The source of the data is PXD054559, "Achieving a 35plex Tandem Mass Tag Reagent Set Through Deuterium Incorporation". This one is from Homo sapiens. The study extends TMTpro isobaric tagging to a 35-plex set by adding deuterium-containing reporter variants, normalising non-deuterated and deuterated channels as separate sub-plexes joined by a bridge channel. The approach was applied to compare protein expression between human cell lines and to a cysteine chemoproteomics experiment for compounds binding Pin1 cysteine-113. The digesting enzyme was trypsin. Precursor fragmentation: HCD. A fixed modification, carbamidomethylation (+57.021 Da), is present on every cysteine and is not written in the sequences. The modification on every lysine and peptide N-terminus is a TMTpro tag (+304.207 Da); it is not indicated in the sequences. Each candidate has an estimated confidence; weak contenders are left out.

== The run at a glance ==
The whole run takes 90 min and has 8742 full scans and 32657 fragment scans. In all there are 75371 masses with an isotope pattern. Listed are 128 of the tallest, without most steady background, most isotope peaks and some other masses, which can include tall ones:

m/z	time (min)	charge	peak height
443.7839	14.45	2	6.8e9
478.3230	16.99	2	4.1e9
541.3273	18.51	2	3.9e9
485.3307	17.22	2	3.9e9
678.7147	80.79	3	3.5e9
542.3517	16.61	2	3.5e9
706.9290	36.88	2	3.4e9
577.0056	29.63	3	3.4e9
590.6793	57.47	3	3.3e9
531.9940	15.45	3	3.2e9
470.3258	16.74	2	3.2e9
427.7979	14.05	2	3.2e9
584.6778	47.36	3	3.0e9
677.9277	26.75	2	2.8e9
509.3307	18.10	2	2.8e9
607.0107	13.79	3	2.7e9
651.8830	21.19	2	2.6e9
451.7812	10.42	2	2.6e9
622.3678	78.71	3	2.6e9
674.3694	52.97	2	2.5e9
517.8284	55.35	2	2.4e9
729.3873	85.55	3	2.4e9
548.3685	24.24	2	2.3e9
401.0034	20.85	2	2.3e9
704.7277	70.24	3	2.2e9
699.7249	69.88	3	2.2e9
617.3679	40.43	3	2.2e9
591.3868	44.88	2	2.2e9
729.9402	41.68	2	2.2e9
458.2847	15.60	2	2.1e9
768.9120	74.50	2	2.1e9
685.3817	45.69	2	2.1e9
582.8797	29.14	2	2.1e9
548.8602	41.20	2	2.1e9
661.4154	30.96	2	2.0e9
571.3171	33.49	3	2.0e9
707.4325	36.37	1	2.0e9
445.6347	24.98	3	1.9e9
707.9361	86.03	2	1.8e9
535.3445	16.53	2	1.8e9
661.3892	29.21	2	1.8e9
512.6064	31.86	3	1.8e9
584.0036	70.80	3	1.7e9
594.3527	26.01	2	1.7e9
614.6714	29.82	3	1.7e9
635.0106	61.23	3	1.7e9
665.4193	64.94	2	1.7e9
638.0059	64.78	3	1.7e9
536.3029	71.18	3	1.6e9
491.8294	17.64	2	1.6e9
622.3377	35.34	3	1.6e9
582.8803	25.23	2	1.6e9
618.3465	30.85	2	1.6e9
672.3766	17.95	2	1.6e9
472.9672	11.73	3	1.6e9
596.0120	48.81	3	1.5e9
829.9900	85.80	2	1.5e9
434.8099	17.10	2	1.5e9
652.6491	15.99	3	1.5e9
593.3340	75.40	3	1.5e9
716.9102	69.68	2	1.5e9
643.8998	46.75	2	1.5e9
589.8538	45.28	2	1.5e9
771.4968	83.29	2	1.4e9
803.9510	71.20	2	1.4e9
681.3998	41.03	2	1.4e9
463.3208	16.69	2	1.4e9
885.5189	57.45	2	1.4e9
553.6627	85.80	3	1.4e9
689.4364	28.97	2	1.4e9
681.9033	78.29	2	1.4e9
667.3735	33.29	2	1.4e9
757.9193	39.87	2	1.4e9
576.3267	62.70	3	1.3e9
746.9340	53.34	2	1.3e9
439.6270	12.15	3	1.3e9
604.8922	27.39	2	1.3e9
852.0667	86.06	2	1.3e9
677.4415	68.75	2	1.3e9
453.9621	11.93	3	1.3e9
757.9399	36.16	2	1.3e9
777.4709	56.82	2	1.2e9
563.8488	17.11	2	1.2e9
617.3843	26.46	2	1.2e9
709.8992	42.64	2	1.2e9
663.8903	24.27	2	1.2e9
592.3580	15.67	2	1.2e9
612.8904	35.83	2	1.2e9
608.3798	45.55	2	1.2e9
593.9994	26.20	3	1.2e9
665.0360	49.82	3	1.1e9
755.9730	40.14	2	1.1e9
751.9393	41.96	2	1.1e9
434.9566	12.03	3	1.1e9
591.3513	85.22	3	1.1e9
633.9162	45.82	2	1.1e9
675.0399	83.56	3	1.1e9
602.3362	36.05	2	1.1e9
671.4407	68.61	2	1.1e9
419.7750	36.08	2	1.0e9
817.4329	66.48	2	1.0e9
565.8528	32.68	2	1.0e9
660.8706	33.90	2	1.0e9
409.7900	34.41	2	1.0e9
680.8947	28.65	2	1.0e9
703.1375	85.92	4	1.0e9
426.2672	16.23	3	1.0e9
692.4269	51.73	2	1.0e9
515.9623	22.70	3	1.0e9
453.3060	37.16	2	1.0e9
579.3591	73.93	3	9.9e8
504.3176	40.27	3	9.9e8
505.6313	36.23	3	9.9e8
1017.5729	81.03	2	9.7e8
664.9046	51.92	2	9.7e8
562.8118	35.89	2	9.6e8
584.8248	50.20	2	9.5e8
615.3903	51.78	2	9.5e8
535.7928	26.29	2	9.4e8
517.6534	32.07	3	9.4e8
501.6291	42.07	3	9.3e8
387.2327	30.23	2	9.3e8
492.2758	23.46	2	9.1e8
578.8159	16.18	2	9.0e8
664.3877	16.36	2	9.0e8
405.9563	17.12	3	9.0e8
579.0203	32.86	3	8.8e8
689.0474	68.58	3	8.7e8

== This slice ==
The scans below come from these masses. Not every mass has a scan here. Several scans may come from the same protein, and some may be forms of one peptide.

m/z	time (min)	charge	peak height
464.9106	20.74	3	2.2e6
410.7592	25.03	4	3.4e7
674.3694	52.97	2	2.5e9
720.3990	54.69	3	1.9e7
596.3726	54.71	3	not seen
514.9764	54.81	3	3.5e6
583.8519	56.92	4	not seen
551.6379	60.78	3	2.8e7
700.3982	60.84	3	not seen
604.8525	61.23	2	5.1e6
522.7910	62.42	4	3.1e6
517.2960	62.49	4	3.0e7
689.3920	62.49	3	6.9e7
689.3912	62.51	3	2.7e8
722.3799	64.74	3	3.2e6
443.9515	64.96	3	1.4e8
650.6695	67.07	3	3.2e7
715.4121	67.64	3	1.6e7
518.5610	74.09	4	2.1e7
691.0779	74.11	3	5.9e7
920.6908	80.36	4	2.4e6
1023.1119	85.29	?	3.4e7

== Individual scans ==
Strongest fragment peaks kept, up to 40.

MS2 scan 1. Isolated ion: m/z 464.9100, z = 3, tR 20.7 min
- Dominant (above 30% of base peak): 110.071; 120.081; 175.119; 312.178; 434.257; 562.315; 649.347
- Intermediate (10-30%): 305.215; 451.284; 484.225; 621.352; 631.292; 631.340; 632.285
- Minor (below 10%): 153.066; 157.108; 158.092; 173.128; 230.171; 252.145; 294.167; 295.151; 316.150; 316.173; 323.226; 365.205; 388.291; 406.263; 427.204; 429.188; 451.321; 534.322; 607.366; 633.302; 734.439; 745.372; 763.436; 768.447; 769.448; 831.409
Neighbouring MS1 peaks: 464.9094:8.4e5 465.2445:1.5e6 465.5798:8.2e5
What it could be:
#1 EQSIFGDHR	0.99
Fragment ions: Imm-H = 110.071, Imm-F = 120.081, y1-H2O = 157.108, y1-NH3 = 158.092, y1 = 175.119, y2-H2O = 294.167, y2-NH3 = 295.151, cleaved tag = 305.215, y2 = 312.178, y5^2 = 316.150, a1 = 406.263, y3 = 427.204, b1 = 434.257, y4 = 484.225, a2 = 534.322, b2 = 562.315, a3 = 621.352, y5 = 631.292, b3-H2O = 631.340, b3 = 649.347, y7 = 831.409

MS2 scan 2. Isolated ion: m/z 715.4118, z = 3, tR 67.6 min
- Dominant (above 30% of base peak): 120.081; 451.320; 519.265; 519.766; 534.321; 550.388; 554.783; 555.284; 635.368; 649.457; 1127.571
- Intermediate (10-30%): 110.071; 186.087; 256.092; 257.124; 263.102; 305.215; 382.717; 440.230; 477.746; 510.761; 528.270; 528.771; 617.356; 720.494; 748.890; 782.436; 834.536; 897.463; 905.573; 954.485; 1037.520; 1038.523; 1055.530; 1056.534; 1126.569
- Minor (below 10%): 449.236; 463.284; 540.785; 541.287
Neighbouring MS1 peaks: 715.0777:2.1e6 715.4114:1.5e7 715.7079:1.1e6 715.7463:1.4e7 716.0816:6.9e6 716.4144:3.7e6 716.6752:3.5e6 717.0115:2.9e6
What it could be:
#1 GTATFDGTAIANAVVK	0.99
Fragment ions: Imm-F = 120.081, internal AN = 186.087, internal ANA = 257.124, internal FD = 263.102, cleaved tag = 305.215, y1 = 451.320, b2 = 463.284, b3 = 534.321, y2 = 550.388, b4-H2O = 617.356, b4 = 635.368, y3 = 649.457, y4 = 720.494, b5 = 782.436, y5 = 834.536, b6 = 897.463, y6 = 905.573, b7 = 954.485, b8-H2O = 1037.520, b8-H2O iso1 = 1038.523, b8 = 1055.530, b8 iso1 = 1056.534, b9 = 1126.569, b9 iso1 = 1127.571

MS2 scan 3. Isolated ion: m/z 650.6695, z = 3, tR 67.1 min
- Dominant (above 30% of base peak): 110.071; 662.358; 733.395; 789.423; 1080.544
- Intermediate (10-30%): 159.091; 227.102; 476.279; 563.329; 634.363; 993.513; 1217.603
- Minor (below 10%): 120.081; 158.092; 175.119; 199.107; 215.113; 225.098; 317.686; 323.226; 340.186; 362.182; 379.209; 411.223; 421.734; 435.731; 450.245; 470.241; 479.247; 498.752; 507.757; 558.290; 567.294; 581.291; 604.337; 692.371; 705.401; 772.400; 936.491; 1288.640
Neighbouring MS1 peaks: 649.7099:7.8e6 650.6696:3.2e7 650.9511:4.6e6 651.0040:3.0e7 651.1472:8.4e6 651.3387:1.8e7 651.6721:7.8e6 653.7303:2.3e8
What it could be:
#1 GNWAHSGFPEIAFGR	0.99
Fragment ions: Imm-H = 110.071, Imm-F = 120.081, y1-NH3 = 158.092, Imm-W = 159.091, y1 = 175.119, internal PE-CO = 199.107, y2-NH3 = 215.113, internal HS = 225.098, internal PE = 227.102, internal PEI = 340.186, y3-NH3 = 362.182, y3 = 379.209, internal PEIA = 411.223, b5^2 = 435.731, y4 = 450.245, b6-H2O^2 = 470.241, b2 = 476.279, b6^2 = 479.247, b7-H2O^2 = 498.752, b7^2 = 507.757, internal PEIAF = 558.290, y5 = 563.329, b8^2 = 581.291, a3 = 634.363, b3 = 662.358, y6 = 692.371, a4 = 705.401, b4 = 733.395, y7-NH3 = 772.400, y7 = 789.423, y8 = 936.491, y9 = 993.513, y10 = 1080.544, y11 = 1217.603, y12 = 1288.640

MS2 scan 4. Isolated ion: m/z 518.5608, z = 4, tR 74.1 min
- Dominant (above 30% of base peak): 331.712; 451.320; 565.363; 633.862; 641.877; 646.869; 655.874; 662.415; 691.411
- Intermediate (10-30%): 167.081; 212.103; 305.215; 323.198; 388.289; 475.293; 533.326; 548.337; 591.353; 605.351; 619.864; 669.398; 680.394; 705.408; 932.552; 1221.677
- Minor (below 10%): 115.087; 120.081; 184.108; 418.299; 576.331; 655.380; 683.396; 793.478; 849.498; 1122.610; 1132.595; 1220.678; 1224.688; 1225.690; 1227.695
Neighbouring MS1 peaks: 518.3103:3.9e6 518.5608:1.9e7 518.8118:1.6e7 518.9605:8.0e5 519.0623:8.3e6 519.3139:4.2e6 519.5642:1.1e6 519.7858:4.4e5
What it could be:
#1 LDFLRPYTVPNK	0.99
Fragment ions: Imm-F = 120.081, internal PN-CO = 184.108, internal PN = 212.103, cleaved tag = 305.215, y3-NH3^2 = 323.198, y3^2 = 331.712, b1 = 418.299, y1 = 451.320, b5^2 = 475.293, b2 = 533.326, y2-NH3 = 548.337, y2 = 565.363, b7^2 = 605.351, b8-H2O^2 = 646.869, b8^2 = 655.874, y3 = 662.415, b3 = 680.394, b9^2 = 705.408, b4 = 793.478, b5-NH3 = 932.552

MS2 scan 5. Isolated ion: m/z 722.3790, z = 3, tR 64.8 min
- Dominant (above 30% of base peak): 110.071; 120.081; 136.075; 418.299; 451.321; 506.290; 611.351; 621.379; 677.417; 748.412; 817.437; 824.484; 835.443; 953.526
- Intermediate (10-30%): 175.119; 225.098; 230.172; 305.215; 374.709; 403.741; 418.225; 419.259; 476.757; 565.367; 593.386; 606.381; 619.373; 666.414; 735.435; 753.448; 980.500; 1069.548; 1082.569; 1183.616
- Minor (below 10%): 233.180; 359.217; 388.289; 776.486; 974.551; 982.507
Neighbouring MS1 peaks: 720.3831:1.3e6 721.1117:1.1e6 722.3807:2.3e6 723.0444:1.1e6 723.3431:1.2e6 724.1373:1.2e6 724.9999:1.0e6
What it could be:
#1 LFTSAEETFSHCK	0.99
Fragment ions: Imm-H = 110.071, Imm-F = 120.081, internal SH = 225.098, cleaved tag = 305.215, y3^2 = 374.709, y4^2 = 418.225, b1 = 418.299, y1 = 451.321, b2 = 565.367, y2 = 611.351, b3 = 666.414, b4-H2O = 735.435, y3 = 748.412, b4 = 753.448, y4-H2O = 817.437, b5 = 824.484, y4 = 835.443, b6 = 953.526, y5 = 982.507, b7 = 1082.569, b8 = 1183.616

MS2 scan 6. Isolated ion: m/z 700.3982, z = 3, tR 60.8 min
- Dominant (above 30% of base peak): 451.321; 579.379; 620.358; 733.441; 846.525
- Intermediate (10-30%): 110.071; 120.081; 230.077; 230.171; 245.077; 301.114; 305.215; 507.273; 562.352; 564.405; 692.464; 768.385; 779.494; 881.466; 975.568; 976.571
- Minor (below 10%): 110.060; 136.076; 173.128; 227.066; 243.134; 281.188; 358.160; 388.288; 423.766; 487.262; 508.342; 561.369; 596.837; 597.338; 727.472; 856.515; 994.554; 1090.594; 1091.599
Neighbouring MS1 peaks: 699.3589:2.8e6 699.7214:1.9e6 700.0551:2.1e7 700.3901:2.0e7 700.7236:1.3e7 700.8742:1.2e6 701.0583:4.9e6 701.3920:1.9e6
What it could be:
#1 SDILIEDETSIQK	0.99
Fragment ions: internal ED-H2O = 227.066, internal IE = 243.134, internal ED = 245.077, cleaved tag = 305.215, internal IED = 358.160, y1 = 451.321, b2 = 507.273, y2-H2O = 561.369, y2-NH3 = 562.352, y2 = 579.379, b3 = 620.358, y3 = 692.464, b4 = 733.441, y4 = 779.494, b5 = 846.525, b6 = 975.568, b6 iso1 = 976.571, b7 = 1090.594, b7 iso1 = 1091.599

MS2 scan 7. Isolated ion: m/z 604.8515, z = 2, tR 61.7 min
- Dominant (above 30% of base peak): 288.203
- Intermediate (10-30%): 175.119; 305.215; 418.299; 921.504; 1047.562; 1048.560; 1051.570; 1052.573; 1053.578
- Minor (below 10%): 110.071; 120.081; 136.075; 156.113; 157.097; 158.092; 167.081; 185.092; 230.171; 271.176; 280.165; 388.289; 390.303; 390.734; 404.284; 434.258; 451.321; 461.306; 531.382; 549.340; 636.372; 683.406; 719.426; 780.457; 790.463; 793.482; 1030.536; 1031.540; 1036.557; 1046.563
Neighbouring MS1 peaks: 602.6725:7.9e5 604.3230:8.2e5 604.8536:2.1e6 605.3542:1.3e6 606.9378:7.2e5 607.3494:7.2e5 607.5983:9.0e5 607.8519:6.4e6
What it could be:
#1 LMSLGDIR	0.99
Fragment ions: y1-NH3 = 158.092, y1 = 175.119, y2-NH3 = 271.176, y2 = 288.203, cleaved tag = 305.215, a1 = 390.303, b1 = 418.299, b2 = 549.340, b3 = 636.372, b6 = 921.504

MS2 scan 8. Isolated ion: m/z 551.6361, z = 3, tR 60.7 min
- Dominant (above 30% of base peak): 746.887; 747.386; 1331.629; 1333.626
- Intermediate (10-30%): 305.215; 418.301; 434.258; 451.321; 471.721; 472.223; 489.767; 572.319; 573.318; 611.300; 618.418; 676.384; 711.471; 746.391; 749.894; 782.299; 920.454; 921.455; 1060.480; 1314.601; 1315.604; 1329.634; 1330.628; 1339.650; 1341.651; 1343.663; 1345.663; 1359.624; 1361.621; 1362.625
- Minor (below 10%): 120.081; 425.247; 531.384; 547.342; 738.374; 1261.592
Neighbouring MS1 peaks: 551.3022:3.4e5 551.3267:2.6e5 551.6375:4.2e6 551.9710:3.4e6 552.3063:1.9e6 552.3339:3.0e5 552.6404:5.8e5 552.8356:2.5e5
What it could be:
#1 ELEEDFIK with a sodium ion in place of a proton (+21.982 Da) (unlocalised)	0.40
#2 anything else	0.60
Fragment ions: Imm-F = 120.081, cleaved tag = 305.215, b1 = 434.258, y1 = 451.321, b2 = 547.342, b3 = 676.384, y3 = 711.471

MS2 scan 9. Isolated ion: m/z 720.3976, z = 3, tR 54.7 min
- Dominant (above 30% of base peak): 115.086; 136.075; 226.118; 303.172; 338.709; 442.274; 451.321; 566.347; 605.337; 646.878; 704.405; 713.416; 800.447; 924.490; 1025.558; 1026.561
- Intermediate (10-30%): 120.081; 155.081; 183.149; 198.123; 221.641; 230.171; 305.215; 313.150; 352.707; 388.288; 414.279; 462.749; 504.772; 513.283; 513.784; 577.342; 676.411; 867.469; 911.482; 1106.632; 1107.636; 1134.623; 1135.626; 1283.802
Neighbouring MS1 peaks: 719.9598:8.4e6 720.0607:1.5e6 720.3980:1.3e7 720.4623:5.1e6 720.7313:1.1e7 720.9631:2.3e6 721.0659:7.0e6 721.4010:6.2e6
What it could be:
#1 HYVYGPLPQSFDK	0.99
Fragment ions: Imm-F = 120.081, Imm-Y = 136.075, internal GP = 155.081, internal PQ-CO = 198.123, b1^2 = 221.641, internal PQ = 226.118, b2^2 = 303.172, cleaved tag = 305.215, internal PQS = 313.150, b3^2 = 352.707, a1 = 414.279, b1 = 442.274, y1 = 451.321, b5^2 = 462.749, y6-NH3^2 = 504.772, y6^2 = 513.283, y6^2 iso1 = 513.784, y2 = 566.347, a2 = 577.342, b2 = 605.337, a3 = 676.411, b3 = 704.405, y3 = 713.416, y4 = 800.447, b4 = 867.469, y5-NH3 = 911.482, b5 = 924.490, y6 = 1025.558, y6 iso1 = 1026.561, a7 = 1106.632, b7 = 1134.623

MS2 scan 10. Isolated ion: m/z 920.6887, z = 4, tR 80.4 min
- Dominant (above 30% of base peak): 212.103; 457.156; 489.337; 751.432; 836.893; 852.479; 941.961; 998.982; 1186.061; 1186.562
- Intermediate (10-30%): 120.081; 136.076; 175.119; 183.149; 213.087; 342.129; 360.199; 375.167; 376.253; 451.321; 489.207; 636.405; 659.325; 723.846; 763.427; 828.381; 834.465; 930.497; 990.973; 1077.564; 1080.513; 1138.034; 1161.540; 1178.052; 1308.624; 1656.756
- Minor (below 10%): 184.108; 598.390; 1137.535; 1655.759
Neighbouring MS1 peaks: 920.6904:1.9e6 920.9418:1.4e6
What it could be:
#1 AIFDTPDEDPN[Deamidated]YNPLPEERPGGFAWGEGQR	0.50
#2 AIFDTPDEDPNYNPLPEERPGGFAWGEGQR picked at isotope +1	0.45
Fragment ions, taking the likeliest candidate: Imm-F = 120.081, Imm-Y = 136.076, y1 = 175.119, internal NP-CO = 184.108, internal NP = 212.103, internal PD = 213.087, internal PDE = 342.129, y3 = 360.199, internal YNP = 375.167, b1 = 376.253, internal PDED = 457.156, b2 = 489.337, b3 = 636.405, y12^2 = 659.325, y13^2 = 723.846, b4 = 751.432, y15-NH3^2 = 828.381, b5-H2O = 834.465, y15^2 = 836.893, b5 = 852.479, y17^2 = 941.961, y18^2 = 998.982, y19^2 = 1080.513, y20^2 = 1138.034, y11 = 1161.540, y21-NH3^2 = 1178.052, y21^2 = 1186.562, b9 = 1308.624, y15-NH3 = 1655.759, y15-NH3 iso1 = 1656.756

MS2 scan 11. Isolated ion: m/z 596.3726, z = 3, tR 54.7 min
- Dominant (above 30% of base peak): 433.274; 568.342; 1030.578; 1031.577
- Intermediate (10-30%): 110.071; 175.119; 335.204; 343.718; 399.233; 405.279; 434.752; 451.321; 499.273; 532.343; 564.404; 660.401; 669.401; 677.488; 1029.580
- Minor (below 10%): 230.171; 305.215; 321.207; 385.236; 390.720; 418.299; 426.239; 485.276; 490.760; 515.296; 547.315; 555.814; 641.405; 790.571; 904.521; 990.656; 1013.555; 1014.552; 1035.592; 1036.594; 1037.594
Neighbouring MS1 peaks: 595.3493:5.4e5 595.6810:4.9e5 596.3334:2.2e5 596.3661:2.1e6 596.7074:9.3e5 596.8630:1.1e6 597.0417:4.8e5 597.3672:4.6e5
What it could be:
#1 LNHQAELLLK	0.99
Fragment ions: Imm-H = 110.071, cleaved tag = 305.215, b3^2 = 335.204, b4-NH3^2 = 390.720, b4^2 = 399.233, b1 = 418.299, b5-NH3^2 = 426.239, b5^2 = 434.752, y1 = 451.321, b6-NH3^2 = 490.760, b6^2 = 499.273, b2 = 532.343, b7^2 = 555.814, y2 = 564.404, a3 = 641.405, b3 = 669.401, y3 = 677.488, y4 = 790.571, y6 = 990.656

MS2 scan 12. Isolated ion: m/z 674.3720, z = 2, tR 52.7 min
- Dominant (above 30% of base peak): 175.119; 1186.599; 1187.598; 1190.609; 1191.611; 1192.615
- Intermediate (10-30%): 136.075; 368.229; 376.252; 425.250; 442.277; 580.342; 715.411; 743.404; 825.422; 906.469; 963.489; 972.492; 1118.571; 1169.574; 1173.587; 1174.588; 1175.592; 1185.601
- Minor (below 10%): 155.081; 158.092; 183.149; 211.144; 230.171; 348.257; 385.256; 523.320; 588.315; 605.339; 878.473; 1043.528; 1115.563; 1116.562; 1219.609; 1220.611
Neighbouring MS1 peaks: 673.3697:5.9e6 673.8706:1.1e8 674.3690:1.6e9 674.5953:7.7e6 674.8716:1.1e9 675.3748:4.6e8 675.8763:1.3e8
What it could be:
#1 AFGYYGPLR	0.99
Fragment ions: Imm-Y = 136.075, y1-NH3 = 158.092, y1 = 175.119, a1 = 348.257, y3-NH3 = 368.229, b1 = 376.252, y3 = 385.256, y4-NH3 = 425.250, y4 = 442.277, b2 = 523.320, b3 = 580.342, y5-NH3 = 588.315, y5 = 605.339, a4 = 715.411, b4 = 743.404, y7 = 825.422, a5 = 878.473, b5 = 906.469, b6 = 963.489, y8 = 972.492

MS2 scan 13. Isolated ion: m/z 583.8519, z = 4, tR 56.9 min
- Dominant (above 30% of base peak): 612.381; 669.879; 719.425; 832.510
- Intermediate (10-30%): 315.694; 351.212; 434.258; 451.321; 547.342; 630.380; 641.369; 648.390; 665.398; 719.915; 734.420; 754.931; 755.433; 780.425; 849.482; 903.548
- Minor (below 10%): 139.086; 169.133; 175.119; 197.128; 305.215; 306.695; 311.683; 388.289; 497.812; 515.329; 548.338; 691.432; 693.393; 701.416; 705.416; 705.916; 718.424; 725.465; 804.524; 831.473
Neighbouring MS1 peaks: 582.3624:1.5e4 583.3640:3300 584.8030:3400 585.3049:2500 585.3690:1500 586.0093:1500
What it could be:
#1 KEQTADGVAVIPVLQR	0.99
Fragment ions: y1 = 175.119, cleaved tag = 305.215, y5^2 = 306.695, b3^2 = 497.812, y4 = 515.329, b4^2 = 548.338, y5 = 612.381, b6^2 = 641.369, b7^2 = 669.879, y6 = 725.465, b9^2 = 754.931, b9^2 iso1 = 755.433

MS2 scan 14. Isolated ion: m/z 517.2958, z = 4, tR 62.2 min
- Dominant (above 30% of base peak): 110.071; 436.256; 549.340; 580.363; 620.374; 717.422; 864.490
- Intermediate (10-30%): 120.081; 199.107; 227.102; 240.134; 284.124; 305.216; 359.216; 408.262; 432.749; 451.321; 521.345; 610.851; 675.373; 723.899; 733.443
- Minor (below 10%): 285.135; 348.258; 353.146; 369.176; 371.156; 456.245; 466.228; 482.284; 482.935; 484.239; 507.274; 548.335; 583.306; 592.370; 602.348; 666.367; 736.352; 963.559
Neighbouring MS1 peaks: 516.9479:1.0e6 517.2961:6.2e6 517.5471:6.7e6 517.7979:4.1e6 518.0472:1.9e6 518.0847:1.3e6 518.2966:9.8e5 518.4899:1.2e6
What it could be:
#1 MIAPEGSLVFHEK	0.99
Fragment ions: Imm-H = 110.071, Imm-F = 120.081, internal PE-CO = 199.107, internal PE = 227.102, internal PEG = 284.124, internal FH = 285.135, cleaved tag = 305.216, y3^2 = 359.216, internal PEGS = 371.156, a1 = 408.262, y4^2 = 432.749, b1 = 436.256, y1 = 451.321, y5^2 = 482.284, y10^3 = 482.935, internal PEGSL = 484.239, a2 = 521.345, b2 = 549.340, y2 = 580.363, internal PEGSLV = 583.306, y8^2 = 610.851, b3 = 620.374, y9-H2O^2 = 666.367, y9^2 = 675.373, y10^2 = 723.899, y4 = 864.490, y5 = 963.559

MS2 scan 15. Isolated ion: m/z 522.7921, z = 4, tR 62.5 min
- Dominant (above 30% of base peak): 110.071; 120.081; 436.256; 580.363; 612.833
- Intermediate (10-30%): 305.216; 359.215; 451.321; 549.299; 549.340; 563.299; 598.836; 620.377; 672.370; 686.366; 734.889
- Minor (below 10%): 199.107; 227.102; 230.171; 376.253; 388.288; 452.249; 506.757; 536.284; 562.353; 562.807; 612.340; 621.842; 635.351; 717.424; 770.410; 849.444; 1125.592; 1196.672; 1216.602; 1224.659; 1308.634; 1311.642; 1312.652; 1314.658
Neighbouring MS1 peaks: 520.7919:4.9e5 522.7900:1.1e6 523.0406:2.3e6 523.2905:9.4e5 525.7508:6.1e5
Relative to scan 14, the neutral mass is about 21.99 Da heavier. Shared peaks include scan 14's b1, b2, b3, y1, y2 and y3^2. Shifted by that mass, divided by the ion's charge: that scan's y9^2 to 686.366, y10^2 to 734.889.
What it could be:
#1 MIAPEGSLVFHEK, carrying a sodium ion in place of a proton (+21.982 Da) at an undetermined site	0.90
Fragment ions: Imm-H = 110.071, Imm-F = 120.081, cleaved tag = 305.216, y3^2 = 359.215, b1 = 436.256, y1 = 451.321, b2 = 549.340, y2-H2O = 562.353, y2 = 580.363, b3 = 620.377, y9^2 = 686.366, b4 = 717.424, y10^2 = 734.889, y11^2 = 770.410, b8 = 1125.592, a9 = 1196.672, b9 = 1224.659

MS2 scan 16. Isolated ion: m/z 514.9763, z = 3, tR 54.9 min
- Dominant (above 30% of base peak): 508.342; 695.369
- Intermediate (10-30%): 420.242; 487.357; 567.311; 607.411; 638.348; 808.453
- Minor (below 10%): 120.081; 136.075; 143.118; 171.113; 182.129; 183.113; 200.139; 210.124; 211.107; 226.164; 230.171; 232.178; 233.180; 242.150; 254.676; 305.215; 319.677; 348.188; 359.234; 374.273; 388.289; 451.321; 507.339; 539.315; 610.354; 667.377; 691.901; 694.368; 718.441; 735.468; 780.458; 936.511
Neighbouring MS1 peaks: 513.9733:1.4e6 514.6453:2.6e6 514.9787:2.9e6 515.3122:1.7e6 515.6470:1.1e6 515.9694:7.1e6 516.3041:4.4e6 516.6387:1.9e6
What it could be:
#1 DFAGIQVGK	0.99
Fragment ions: Imm-F = 120.081, internal GI-CO = 143.118, internal GI = 171.113, y1^2 = 226.164, internal IQ = 242.150, y2^2 = 254.676, cleaved tag = 305.215, b1 = 420.242, y1 = 451.321, y2 = 508.342, a2 = 539.315, b2 = 567.311, y3 = 607.411, a3 = 610.354, b3 = 638.348, a4 = 667.377, b4 = 695.369, y4-NH3 = 718.441, y4 = 735.468, a5 = 780.458, b5 = 808.453, b6 = 936.511

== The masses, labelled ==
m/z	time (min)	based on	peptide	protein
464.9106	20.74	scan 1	EQSIFGDHR	DBN1
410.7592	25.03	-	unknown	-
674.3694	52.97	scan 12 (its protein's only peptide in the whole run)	AFGYYGPLR	SRSF3 (rests on one peptide)
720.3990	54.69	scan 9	HYVYGPLPQSFDK	COX4I1
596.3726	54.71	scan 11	LNHQAELLLK	DST
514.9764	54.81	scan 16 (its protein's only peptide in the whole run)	DFAGIQVGK	SARG (rests on one peptide)
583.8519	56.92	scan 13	KEQTADGVAVIPVLQR	NUDT5
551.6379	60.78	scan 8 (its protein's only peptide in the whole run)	ELEEDFIK with a sodium ion in place of a proton (+21.982 Da); the site is not settled (only a guess)	COTL1, if the peptide is right (rests on one peptide)
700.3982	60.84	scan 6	SDILIEDETSIQK	DST
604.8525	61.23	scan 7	LMSLGDIR	DST
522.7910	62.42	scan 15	MIAPEGSLVFHEK and a sodium ion in place of a proton (+21.982 Da), position not fixed by the fragments	PITPNB
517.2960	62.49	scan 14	MIAPEGSLVFHEK	PITPNB
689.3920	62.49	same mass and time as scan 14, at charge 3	MIAPEGSLVFHEK	PITPNB
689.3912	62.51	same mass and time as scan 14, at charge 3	MIAPEGSLVFHEK	PITPNB
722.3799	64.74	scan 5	LFTSAEETFSHCK	PRMT3
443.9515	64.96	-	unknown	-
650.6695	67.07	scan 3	GNWAHSGFPEIAFGR	MSH6
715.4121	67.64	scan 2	GTATFDGTAIANAVVK	MSH6
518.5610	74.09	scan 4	LDFLRPYTVPNK	PSMB7
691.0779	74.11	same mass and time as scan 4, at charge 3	LDFLRPYTVPNK	PSMB7
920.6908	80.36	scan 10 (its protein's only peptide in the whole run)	AIFDTPDEDPN[Deamidated]YNPLPEERPGGFAWGEGQR (uncertain)	DERL2 (rests on one peptide)
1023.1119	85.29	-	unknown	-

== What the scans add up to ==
- Scans 2 and 3: 2 peptides of DNA mismatch repair protein Msh6 (MSH6, P52701). These scans cover residues 454-468 and 1218-1233 of its 1360 residues.
- Scans 6, 7 and 11: 3 peptides of Dystonin (DST, Q03001). These scans cover residues 2829-2841, 5851-5858 and 6327-6336 of its 7570 residues.